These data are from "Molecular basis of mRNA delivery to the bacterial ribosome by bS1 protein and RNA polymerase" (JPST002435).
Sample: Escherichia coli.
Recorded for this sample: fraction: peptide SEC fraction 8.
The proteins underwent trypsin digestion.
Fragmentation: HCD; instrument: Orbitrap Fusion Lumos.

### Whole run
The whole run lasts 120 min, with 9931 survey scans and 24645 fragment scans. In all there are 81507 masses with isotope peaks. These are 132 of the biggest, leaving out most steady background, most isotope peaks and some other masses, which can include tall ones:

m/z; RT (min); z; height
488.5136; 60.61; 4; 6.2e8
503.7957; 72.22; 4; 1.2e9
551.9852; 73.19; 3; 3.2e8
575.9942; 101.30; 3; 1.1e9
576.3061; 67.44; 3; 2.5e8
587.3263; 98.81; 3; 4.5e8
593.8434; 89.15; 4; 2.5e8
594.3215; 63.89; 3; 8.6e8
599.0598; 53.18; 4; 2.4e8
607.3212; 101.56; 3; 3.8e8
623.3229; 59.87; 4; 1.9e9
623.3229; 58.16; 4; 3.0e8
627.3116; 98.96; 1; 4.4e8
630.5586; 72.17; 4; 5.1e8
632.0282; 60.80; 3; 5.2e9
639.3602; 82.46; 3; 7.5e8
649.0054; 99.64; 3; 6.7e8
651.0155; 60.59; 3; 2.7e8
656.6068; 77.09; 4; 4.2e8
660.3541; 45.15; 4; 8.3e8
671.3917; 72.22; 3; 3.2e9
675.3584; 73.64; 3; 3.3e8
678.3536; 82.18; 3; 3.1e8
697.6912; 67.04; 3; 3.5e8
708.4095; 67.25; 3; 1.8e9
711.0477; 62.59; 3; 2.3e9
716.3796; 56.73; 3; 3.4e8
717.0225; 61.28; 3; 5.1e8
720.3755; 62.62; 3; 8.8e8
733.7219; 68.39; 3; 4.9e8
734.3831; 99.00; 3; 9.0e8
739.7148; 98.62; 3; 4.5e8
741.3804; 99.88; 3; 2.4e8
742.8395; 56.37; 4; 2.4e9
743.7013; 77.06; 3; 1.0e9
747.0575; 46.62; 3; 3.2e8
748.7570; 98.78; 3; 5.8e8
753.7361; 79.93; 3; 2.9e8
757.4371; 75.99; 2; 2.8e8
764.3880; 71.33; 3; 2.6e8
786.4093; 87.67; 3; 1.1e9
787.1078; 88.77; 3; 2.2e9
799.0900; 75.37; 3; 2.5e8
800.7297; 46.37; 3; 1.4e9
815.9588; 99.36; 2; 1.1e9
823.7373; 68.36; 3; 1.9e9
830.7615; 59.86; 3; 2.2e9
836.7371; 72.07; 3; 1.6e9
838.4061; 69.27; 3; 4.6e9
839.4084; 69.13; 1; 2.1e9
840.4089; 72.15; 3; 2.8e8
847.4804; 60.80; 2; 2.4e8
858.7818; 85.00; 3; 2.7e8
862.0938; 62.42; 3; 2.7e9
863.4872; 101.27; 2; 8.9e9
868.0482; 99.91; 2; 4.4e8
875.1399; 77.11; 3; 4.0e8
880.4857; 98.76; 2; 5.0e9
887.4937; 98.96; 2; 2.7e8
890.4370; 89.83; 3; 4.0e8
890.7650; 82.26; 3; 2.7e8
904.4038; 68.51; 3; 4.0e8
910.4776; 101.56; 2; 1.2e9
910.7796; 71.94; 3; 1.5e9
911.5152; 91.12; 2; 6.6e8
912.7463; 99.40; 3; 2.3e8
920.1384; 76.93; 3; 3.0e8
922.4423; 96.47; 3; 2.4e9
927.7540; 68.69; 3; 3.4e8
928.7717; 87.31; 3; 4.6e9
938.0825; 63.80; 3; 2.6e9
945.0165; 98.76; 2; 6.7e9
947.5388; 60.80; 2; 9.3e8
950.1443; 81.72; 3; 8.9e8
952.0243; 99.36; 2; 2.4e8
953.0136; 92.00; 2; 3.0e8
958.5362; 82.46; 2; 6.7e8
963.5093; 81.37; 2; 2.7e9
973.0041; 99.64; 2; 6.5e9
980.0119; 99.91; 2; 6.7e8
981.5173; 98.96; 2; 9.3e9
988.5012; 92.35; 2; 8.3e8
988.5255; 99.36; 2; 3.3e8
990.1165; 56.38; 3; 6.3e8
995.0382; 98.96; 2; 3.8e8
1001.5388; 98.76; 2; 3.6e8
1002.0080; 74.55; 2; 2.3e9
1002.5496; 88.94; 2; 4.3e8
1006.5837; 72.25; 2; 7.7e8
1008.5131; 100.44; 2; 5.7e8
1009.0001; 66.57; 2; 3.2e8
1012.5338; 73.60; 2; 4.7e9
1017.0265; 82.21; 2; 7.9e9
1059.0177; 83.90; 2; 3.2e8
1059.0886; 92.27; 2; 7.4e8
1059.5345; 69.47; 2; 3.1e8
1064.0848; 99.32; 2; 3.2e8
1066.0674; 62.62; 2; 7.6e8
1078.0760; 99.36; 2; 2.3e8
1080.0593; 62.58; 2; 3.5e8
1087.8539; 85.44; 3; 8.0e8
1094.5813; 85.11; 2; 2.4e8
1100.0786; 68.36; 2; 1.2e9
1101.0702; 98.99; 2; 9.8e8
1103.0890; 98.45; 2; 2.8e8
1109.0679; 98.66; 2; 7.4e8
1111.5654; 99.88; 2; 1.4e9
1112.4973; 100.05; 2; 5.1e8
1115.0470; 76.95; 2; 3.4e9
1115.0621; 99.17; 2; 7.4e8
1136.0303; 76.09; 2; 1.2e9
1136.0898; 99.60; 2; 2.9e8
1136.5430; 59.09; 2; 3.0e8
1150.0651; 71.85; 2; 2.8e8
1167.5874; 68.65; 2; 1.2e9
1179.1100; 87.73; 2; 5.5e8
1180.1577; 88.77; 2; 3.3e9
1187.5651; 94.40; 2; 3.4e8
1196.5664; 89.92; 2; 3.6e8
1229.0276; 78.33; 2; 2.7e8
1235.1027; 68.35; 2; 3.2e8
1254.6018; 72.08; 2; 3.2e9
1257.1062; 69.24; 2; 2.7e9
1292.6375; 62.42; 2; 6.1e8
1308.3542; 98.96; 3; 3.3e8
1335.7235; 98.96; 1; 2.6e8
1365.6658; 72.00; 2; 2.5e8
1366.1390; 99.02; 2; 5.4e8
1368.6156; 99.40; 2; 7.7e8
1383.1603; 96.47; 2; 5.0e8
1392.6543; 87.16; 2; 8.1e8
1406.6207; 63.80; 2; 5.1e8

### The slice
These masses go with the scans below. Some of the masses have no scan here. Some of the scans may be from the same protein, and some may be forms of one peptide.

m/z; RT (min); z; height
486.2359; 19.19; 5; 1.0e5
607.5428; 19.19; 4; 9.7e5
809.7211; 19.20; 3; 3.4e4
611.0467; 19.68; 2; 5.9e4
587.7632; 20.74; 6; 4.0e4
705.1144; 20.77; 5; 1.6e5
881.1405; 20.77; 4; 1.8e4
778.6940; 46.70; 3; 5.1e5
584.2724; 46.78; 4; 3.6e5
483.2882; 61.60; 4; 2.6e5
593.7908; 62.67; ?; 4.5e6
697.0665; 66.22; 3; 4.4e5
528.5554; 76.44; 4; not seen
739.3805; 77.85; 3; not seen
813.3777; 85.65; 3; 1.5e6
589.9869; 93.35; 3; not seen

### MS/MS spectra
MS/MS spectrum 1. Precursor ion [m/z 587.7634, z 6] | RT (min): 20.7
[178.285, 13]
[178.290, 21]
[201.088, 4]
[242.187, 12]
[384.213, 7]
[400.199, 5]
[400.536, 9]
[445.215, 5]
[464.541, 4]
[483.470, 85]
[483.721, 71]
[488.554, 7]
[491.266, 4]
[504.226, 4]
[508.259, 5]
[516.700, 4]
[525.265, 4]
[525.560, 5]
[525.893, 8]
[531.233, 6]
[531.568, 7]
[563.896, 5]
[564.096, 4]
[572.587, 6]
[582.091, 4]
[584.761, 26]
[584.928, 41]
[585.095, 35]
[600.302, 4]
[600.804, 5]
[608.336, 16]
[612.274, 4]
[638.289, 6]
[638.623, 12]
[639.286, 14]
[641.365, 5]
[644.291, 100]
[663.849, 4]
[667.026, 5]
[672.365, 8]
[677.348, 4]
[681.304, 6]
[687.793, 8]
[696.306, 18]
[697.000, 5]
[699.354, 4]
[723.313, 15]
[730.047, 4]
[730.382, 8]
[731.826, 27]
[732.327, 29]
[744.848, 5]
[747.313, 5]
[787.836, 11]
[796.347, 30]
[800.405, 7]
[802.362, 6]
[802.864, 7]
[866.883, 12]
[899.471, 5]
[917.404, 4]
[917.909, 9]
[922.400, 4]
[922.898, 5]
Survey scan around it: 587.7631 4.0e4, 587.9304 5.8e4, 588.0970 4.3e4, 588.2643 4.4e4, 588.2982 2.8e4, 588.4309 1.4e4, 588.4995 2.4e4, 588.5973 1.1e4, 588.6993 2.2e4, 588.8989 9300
Labelled peaks: 699.354 -> y6 | 800.405 -> y7 | 899.471 -> y8 | 600.302 -> y10^2 | 400.536 -> y10^3 | 744.848 -> y13^2 | 802.362 -> y14^2 | 866.883 -> y15^2 | 917.404 -> y16^2 | 644.291 -> y17^3 | 504.226 -> b4 | 747.313 -> b6 | 639.286 -> b10^2 | 696.306 -> b11^2 | 464.541 -> b11^3 | 731.826 -> b12^2 | 796.347 -> b13^2 | 531.233 -> b13^3 | 687.793 -> b11-17^2 | 723.313 -> b12-17^2 | 787.836 -> b13-17^2 | 584.761 -> prec-18^6 | 584.928 -> prec-17^6 | 201.088 -> AE internal | 400.199 -> YHV internal | 531.568 -> b13^3+i | 585.095 -> prec-17^6+i | 600.804 -> y10^2+i | 732.327 -> b12^2+i | 802.864 -> y14^2+i
ID: RM[Oxidation]AEENKWTDNAEPTEDSSDYHVTTSQHAR
Chance of being right: 90%
Lower-ranked matches: -

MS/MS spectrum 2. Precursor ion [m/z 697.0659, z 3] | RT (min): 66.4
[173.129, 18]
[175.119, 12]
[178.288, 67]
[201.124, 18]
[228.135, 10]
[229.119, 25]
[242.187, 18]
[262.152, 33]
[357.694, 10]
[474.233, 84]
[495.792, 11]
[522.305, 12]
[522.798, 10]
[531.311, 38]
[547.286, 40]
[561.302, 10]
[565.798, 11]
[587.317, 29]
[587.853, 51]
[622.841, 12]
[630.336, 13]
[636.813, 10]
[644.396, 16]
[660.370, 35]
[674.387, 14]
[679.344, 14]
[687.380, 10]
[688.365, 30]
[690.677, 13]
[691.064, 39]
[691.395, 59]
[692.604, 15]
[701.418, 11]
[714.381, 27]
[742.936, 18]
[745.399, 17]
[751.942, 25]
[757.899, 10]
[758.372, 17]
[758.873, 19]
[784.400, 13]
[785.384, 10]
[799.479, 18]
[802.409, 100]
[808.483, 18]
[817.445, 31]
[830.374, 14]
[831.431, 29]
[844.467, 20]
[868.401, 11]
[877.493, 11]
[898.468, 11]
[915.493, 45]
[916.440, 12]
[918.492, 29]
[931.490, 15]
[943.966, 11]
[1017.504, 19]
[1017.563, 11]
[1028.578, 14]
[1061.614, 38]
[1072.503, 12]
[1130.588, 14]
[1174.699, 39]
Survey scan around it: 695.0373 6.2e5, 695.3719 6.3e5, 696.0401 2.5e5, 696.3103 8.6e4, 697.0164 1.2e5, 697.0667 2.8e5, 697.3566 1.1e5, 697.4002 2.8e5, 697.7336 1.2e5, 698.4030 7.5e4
Labelled peaks: 175.119 -> y1 | 262.152 -> y2 | 474.233 -> y4 | 587.317 -> y5 | 688.365 -> y6 | 802.409 -> y7 | 915.493 -> y8 | 1028.578 -> y9 | 877.493 -> b8 | 495.792 -> b9^2 | 1061.614 -> b10 | 531.311 -> b10^2 | 1174.699 -> b11 | 587.853 -> b11^2 | 644.396 -> b12^2 | 701.418 -> b13^2 | 751.942 -> b14^2 | 808.483 -> b15^2 | 784.400 -> y7-18 | 785.384 -> y7-17 | 898.468 -> y8-17 | 522.305 -> b10-18^2 | 522.798 -> b10-17^2 | 742.936 -> b14-18^2 | 799.479 -> b15-18^2 | 691.064 -> prec-18^3 | 691.395 -> prec-17^3 | 228.135 -> IN internal
ID: LQHIINGTLALINTIPDSR
Chance of being right: 99%
Lower-ranked matches: -
Probably co-isolated: MQEEIAQLEVTGESGAGLVK (3+), giving 817.445 -> y9 | 830.374 -> b7 | 918.492 -> y10 | 1017.563 -> y11 | 1072.503 -> b9

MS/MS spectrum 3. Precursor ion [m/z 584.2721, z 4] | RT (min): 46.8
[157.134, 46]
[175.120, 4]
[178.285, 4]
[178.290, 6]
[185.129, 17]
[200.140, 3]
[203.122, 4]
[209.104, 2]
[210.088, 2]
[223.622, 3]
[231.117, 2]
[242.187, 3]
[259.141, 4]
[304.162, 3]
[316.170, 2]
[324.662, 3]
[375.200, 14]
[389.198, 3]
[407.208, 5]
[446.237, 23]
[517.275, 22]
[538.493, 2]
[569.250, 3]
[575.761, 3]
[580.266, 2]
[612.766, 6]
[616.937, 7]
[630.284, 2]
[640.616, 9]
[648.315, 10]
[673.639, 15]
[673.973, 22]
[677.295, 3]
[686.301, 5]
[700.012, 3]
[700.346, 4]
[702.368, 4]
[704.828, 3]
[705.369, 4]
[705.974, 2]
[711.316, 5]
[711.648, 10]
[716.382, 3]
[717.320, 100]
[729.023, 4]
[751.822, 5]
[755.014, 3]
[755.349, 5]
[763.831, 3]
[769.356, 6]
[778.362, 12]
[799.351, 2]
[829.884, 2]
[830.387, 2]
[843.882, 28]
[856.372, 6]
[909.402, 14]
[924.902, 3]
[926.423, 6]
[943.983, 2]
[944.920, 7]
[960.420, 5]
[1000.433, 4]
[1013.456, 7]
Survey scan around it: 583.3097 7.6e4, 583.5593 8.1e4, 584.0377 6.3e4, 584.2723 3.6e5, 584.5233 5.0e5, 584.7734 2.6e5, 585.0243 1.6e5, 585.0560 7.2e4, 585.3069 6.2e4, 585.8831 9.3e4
Labelled peaks: 175.120 -> y1 | 304.162 -> y2 | 375.200 -> y3 | 446.237 -> y4 | 223.622 -> y4^2 | 517.275 -> y5 | 259.141 -> y5^2 | 648.315 -> y6 | 324.662 -> y6^2 | 926.423 -> y8 | 1013.456 -> y9 | 575.761 -> y10^2 | 763.831 -> y13^2 | 799.351 -> y14^2 | 856.372 -> y15^2 | 924.902 -> y16^2 | 616.937 -> y16^3 | 960.420 -> y17^2 | 640.616 -> y17^3 | 673.639 -> y18^3 | 717.320 -> y19^3 | 755.014 -> y20^3 | 185.129 -> b2 | 316.170 -> b3 | 704.828 -> b13^2 | 778.362 -> b14^2 | 843.882 -> b15^2 | 909.402 -> b16^2 | 944.920 -> b17^2 | 630.284 -> b17^3 | 769.356 -> b14-18^2 | 157.134 -> a2 | 203.122 -> MV-28 internal | 209.104 -> AH internal | 231.117 -> MV internal | 673.973 -> y18^3+i | 755.349 -> y20^3+i
ID: AIMVAHNANFDHSFMMAAAER
Chance of being right: 99%
Lower-ranked matches: -

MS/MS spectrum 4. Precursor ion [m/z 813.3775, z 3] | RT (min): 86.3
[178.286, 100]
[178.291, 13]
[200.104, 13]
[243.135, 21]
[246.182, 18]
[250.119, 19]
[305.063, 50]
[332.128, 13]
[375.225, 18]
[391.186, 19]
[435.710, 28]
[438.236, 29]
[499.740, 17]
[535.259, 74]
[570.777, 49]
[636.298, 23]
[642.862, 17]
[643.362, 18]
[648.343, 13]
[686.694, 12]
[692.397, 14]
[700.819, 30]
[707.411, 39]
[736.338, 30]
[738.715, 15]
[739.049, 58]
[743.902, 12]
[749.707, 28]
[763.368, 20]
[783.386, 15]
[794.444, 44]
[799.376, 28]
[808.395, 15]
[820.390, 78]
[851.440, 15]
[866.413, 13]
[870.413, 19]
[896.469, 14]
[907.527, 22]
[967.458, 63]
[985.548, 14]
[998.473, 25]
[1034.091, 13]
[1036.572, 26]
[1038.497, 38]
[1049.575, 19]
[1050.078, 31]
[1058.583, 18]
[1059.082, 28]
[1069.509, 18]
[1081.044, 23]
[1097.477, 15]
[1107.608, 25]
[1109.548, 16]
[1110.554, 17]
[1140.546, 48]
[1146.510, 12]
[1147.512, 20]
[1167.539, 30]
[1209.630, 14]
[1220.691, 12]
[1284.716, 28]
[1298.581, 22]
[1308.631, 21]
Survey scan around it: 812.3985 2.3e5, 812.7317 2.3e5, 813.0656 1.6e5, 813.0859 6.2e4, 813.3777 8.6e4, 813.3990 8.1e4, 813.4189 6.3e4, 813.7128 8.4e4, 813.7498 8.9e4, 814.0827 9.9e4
Labelled peaks: 246.182 -> y2 | 375.225 -> y3 | 648.343 -> y5 | 763.368 -> y6 | 820.390 -> y7 | 967.458 -> y8 | 1038.497 -> y9 | 1167.539 -> y10 | 1298.581 -> y11 | 799.376 -> b7 | 870.413 -> b8 | 435.710 -> b8^2 | 998.473 -> b9 | 499.740 -> b9^2 | 1069.509 -> b10 | 535.259 -> b10^2 | 1140.546 -> b11 | 570.777 -> b11^2 | 636.298 -> b12^2 | 700.819 -> b13^2 | 736.338 -> b14^2 | 1146.510 -> b21^2 | 391.186 -> b7-18^2 | 200.104 -> AQ internal | 243.135 -> IE internal | 332.128 -> AME internal
ID: HDVNFSVAQAAMEAFGDC[Carbamidomethyl]IEVK
Chance of being right: 99%
Lower-ranked matches: -

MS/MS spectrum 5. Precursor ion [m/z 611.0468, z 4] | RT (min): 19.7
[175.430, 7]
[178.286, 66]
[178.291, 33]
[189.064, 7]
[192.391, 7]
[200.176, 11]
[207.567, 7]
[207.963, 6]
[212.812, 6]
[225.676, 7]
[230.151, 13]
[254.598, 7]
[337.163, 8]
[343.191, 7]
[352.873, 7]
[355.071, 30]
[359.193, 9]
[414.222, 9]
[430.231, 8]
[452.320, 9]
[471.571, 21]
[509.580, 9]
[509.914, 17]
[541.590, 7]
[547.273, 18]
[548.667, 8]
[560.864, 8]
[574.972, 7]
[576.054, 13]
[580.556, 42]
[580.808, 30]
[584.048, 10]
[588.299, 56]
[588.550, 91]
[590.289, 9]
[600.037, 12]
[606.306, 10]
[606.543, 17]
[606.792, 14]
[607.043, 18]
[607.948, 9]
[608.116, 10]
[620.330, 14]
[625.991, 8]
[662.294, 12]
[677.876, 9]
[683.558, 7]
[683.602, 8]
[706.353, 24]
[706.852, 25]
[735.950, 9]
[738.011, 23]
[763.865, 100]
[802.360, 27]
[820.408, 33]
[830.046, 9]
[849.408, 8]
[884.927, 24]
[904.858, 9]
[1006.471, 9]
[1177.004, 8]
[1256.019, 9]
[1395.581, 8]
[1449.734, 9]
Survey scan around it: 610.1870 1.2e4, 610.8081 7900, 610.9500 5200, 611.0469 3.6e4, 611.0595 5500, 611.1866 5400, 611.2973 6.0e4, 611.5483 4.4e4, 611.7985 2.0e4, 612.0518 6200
Labelled peaks: 620.330 -> y10^2 | 706.353 -> y12^2 | 763.865 -> y13^2 | 509.580 -> y13^3 | 820.408 -> y14^2 | 547.273 -> y14^3 | 884.927 -> y15^2 | 590.289 -> y15^3 | 1006.471 -> y17^2 | 738.011 -> y19^3 | 230.151 -> b2 | 359.193 -> b3 | 430.231 -> b4 | 337.163 -> b6^2 | 802.360 -> b7 | 606.543 -> prec-18^4 | 606.792 -> prec-17^4 | 509.914 -> y13^3+i | 607.043 -> prec-17^4+i | 706.852 -> y12^2+i
ID: TKEANEEIDGDE[Methyl]RPETSHLTR
Chance of being right: 15%
Lower-ranked matches: TKEANEEIDGDERPE[Methyl]TSHLTR (15%); TKEANEEIDGDER[Methyl]PETSHLTR (10%)
Positional isomers that this scan does not fully resolve.

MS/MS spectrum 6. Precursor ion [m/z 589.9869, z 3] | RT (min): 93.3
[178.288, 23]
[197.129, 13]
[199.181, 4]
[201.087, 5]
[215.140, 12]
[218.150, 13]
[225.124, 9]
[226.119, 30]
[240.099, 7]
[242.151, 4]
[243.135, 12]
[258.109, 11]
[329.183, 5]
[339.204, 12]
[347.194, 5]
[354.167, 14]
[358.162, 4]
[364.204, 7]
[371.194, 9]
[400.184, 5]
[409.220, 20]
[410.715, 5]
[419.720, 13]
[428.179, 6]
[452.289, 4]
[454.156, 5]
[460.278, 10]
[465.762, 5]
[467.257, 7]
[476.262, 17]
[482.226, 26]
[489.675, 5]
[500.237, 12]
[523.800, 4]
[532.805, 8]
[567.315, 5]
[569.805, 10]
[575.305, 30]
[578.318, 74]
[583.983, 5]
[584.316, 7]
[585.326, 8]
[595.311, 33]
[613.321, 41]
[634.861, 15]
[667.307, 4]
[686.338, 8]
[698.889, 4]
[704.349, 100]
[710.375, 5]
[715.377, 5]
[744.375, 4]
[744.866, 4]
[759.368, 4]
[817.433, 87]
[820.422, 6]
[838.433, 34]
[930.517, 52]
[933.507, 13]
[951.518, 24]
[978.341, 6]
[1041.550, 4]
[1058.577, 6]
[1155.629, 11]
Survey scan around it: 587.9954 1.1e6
Labelled peaks: 218.150 -> y2 | 347.194 -> y3 | 460.278 -> y4 | 575.305 -> y5 | 704.349 -> y6 | 817.433 -> y7 | 409.220 -> y7^2 | 930.517 -> y8 | 465.762 -> y8^2 | 1058.577 -> y9 | 1155.629 -> y10 | 578.318 -> y10^2 | 634.861 -> y11^2 | 698.889 -> y12^2 | 243.135 -> b2 | 500.237 -> b4 | 613.321 -> b5 | 710.375 -> b6 | 838.433 -> b7 | 951.518 -> b8 | 329.183 -> y3-18 | 686.338 -> y6-18 | 1041.550 -> y9-17 | 569.805 -> y10-17^2 | 225.124 -> b2-18 | 354.167 -> b3-18 | 482.226 -> b4-18 | 595.311 -> b5-18 | 820.422 -> b7-18 | 933.507 -> b8-18 | 215.140 -> a2 | 585.326 -> a5 | 583.983 -> prec-18^3 | 584.316 -> prec-17^3 | 201.087 -> EA internal | 226.119 -> PQ internal | 240.099 -> EQ-18 internal | 242.151 -> QL internal | 258.109 -> EQ internal | 339.204 -> QLP internal | 358.162 -> LED internal | 371.194 -> LEQ internal | 452.289 -> LPQL internal
ID: ELEQLPQLLEDLEAK
Chance of being right: 99%
Lower-ranked matches: -

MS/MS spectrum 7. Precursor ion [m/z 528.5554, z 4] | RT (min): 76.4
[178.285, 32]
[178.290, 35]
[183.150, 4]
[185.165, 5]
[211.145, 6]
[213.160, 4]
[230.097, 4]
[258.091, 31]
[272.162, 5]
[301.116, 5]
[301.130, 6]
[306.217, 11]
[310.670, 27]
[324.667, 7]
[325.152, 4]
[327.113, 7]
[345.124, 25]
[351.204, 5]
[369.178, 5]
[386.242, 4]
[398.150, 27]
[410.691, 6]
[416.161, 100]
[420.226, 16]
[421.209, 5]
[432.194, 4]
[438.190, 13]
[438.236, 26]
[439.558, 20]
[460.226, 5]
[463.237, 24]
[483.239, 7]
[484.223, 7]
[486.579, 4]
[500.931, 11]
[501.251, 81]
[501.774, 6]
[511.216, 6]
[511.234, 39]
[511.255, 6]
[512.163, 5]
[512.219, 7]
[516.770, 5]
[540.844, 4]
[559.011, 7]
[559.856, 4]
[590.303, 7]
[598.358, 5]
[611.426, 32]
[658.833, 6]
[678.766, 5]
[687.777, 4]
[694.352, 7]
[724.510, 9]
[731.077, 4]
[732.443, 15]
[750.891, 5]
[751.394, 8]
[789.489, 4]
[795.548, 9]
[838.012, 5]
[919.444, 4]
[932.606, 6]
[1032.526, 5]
Labelled peaks: 611.426 -> y5 | 306.217 -> y5^2 | 724.510 -> y6 | 795.548 -> y7 | 932.606 -> y8 | 732.443 -> y13^2 | 301.130 -> b2 | 438.190 -> b3 | 324.667 -> b5^2 | 410.691 -> b7^2 | 919.444 -> b8 | 460.226 -> b8^2 | 1032.526 -> b9 | 516.770 -> b9^2 | 590.303 -> b10^2 | 658.833 -> b11^2 | 439.558 -> b11^3 | 694.352 -> b12^2 | 463.237 -> b12^3 | 750.891 -> b13^2 | 500.931 -> b13^3 | 751.394 -> b13^2+i
ID: YHHPIGDVLFHALPILLR
Chance of being right: 99%
Lower-ranked matches: -

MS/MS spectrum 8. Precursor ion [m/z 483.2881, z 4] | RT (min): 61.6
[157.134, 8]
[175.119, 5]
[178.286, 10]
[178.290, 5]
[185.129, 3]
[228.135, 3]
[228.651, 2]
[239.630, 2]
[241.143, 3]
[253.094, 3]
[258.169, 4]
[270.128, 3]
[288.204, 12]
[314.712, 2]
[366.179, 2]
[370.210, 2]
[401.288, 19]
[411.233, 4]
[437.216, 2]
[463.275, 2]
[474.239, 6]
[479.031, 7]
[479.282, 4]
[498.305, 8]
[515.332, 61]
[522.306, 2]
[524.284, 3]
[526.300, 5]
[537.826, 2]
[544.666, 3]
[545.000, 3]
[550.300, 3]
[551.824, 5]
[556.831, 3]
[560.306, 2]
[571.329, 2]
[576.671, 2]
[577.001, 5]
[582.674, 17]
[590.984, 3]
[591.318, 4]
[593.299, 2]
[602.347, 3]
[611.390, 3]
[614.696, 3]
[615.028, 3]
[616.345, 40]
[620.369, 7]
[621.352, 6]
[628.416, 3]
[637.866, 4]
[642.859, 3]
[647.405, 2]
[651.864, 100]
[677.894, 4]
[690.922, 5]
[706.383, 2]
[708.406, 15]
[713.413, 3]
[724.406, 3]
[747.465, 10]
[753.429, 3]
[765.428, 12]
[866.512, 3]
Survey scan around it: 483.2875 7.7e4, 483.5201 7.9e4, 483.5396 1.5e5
Labelled peaks: 175.119 -> y1 | 288.204 -> y2 | 401.288 -> y3 | 515.332 -> y4 | 258.169 -> y4^2 | 628.416 -> y5 | 314.712 -> y5^2 | 647.405 -> y11^2 | 690.922 -> y12^2 | 747.465 -> y13^2 | 582.674 -> y15^3 | 620.369 -> y16^3 | 185.129 -> b2 | 437.216 -> b4 | 550.300 -> b5 | 551.824 -> b10^2 | 616.345 -> b11^2 | 411.233 -> b11^3 | 651.864 -> b12^2 | 708.406 -> b13^2 | 765.428 -> b14^2 | 498.305 -> y4-17 | 611.390 -> y5-17 | 642.859 -> b12-18^2 | 157.134 -> a2 | 522.306 -> a5 | 479.031 -> prec-17^4 | 228.135 -> IN internal | 253.094 -> DH internal | 366.179 -> LDH internal | 479.282 -> prec-17^4+i
ID: ALDHLSVRPLEAINLIR
Chance of being right: 99%
Lower-ranked matches: -

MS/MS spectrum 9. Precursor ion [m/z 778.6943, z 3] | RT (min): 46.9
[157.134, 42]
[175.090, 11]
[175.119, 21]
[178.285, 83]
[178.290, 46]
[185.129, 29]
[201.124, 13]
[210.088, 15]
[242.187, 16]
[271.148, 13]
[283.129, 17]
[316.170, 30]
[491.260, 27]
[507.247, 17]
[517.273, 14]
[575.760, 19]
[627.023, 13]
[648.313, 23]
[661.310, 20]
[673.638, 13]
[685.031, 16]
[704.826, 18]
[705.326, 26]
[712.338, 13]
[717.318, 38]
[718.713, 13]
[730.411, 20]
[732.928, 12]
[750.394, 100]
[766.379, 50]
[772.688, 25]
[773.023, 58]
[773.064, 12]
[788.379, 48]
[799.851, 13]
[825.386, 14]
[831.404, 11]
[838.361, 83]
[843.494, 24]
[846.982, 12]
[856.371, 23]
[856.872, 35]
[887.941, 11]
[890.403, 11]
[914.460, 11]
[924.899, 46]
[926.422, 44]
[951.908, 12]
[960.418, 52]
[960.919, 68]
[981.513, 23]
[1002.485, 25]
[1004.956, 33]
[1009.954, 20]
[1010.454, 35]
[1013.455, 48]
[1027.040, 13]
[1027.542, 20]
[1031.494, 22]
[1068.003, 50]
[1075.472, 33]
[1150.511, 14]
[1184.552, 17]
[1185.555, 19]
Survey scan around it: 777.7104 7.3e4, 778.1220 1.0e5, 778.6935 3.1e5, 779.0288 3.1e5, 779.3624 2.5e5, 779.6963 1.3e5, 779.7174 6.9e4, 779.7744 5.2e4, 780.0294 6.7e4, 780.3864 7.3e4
Same neutral mass as scan 3, at another charge and at about the same time. Shared peaks include that scan's y8, y9, y10^2, y15^2, y16^2, y17^2, y18^3 and y19^3.
Labelled peaks: 175.119 -> y1 | 517.273 -> y5 | 648.313 -> y6 | 926.422 -> y8 | 1013.455 -> y9 | 1150.511 -> y10 | 575.760 -> y10^2 | 856.371 -> y15^2 | 924.899 -> y16^2 | 960.418 -> y17^2 | 1009.954 -> y18^2 | 673.638 -> y18^3 | 1075.472 -> y19^2 | 717.318 -> y19^3 | 185.129 -> b2 | 316.170 -> b3 | 1184.552 -> b11 | 661.310 -> b12^2 | 704.826 -> b13^2 | 951.908 -> y17-17^2 | 157.134 -> a2 | 772.688 -> prec-18^3 | 705.326 -> b13^2+i | 773.023 -> prec-18^3+i | 856.872 -> y15^2+i | 960.919 -> y17^2+i | 1010.454 -> y18^2+i | 1185.555 -> b11+i
ID: AIMVAHNANFDHSFMMAAAER
Chance of being right: 99%
Lower-ranked matches: -

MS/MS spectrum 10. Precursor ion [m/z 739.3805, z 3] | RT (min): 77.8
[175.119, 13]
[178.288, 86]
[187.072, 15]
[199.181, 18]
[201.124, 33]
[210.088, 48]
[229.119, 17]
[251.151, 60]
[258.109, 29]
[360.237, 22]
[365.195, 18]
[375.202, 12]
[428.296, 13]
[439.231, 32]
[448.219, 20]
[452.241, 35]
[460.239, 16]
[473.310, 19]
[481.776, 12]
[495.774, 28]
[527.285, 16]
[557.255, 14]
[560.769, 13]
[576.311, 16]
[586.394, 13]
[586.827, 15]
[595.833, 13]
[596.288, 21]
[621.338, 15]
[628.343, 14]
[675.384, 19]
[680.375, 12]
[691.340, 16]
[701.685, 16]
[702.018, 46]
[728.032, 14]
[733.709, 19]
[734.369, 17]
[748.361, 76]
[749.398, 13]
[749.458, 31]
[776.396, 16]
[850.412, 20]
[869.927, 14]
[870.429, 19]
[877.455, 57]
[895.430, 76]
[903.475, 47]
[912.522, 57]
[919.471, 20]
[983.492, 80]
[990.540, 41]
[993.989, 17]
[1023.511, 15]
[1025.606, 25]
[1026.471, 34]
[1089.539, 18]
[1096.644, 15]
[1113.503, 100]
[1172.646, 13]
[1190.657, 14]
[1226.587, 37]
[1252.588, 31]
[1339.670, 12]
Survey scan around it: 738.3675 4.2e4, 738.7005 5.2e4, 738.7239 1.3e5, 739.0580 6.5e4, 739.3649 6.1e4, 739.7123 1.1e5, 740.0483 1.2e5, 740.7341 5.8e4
Labelled peaks: 175.119 -> y1 | 360.237 -> y3 | 576.311 -> y5 | 691.340 -> y6 | 748.361 -> y7 | 895.430 -> y8 | 448.219 -> y8^2 | 1026.471 -> y9 | 1113.503 -> y10 | 557.255 -> y10^2 | 1226.587 -> y11 | 1339.670 -> y12 | 734.369 -> y13^2 | 869.927 -> y15^2 | 983.492 -> y17^2 | 701.685 -> y18^3 | 251.151 -> b2 | 365.195 -> b3 | 621.338 -> b5 | 749.398 -> b6 | 375.202 -> b6^2 | 877.455 -> b7 | 439.231 -> b7^2 | 990.540 -> b8 | 495.774 -> b8^2 | 1190.657 -> b10 | 595.833 -> b10^2 | 1172.646 -> b10-18 | 586.827 -> b10-18^2 | 733.709 -> prec-17^3 | 201.124 -> LS internal | 870.429 -> y15^2+i
ID: LHNIE[Methyl]QQLLSMFGDTDGKR
Chance of being right: 90%
Lower-ranked matches: -

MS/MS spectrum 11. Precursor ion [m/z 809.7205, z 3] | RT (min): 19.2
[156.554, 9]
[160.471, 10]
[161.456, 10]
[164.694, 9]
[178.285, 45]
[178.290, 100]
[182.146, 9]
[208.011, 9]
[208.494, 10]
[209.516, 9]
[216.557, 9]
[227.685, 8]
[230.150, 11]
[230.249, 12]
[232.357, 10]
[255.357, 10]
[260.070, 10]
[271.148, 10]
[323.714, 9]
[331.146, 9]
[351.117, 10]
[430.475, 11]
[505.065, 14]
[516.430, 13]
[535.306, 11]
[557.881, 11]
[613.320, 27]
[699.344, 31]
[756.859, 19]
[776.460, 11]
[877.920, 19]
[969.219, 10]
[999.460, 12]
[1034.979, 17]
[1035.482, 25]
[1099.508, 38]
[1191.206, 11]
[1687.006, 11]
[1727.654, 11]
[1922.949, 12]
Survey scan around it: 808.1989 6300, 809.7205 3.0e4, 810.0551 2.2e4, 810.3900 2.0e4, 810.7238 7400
Labelled peaks: 613.320 -> y10^2 | 699.344 -> y12^2 | 756.859 -> y13^2 | 877.920 -> y15^2 | 999.460 -> y17^2 | 1034.979 -> y18^2 | 1099.508 -> y19^2 | 230.150 -> b2 | 1035.482 -> y18^2+i
ID: TKEANEEIDGDERPETSHLTR
Chance of being right: 90%
Lower-ranked matches: -

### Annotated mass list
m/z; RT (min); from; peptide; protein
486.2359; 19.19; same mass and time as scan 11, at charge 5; TKEANEEIDGDERPETSHLTR; yfeX
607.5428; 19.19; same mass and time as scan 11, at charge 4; TKEANEEIDGDERPETSHLTR; yfeX
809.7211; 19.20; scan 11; TKEANEEIDGDERPETSHLTR; yfeX
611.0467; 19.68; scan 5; TKEANEEIDGDE[Methyl]RPETSHLTR (only a guess); yfeX, if the peptide is right
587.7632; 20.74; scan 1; RM[Oxidation]AEENKWTDNAEPTEDSSDYHVTTSQHAR; infB
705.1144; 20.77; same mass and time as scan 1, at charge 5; RM[Oxidation]AEENKWTDNAEPTEDSSDYHVTTSQHAR; infB
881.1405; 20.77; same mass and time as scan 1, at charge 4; RM[Oxidation]AEENKWTDNAEPTEDSSDYHVTTSQHAR; infB
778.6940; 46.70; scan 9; AIMVAHNANFDHSFMMAAAER; rnt
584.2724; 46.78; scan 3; AIMVAHNANFDHSFMMAAAER; rnt
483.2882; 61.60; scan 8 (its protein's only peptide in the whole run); ALDHLSVRPLEAINLIR; ybhK (rests on one peptide)
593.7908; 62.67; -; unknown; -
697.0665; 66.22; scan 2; LQHIINGTLALINTIPDSR; priA
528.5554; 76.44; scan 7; YHHPIGDVLFHALPILLR; priA
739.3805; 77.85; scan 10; LHNIE[Methyl]QQLLSMFGDTDGKR; yfeX
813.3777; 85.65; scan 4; HDVNFSVAQAAMEAFGDC[Carbamidomethyl]IEVK; yfeX
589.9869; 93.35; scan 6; ELEQLPQLLEDLEAK; uup

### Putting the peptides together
- Scans 2 and 7: 2 peptides of Replication restart protein PriA (priA, P17888). These scans cover residues 88-105 and 701-719 of its 732 residues.
- Scans 4, 10 and 11: 3 peptides of Dye-decolorizing peroxidase YfeX (yfeX, Q8XBI9). These scans cover residues 103-124, 198-218 and 255-273 of its 299 residues. Scan 5 may belong here too.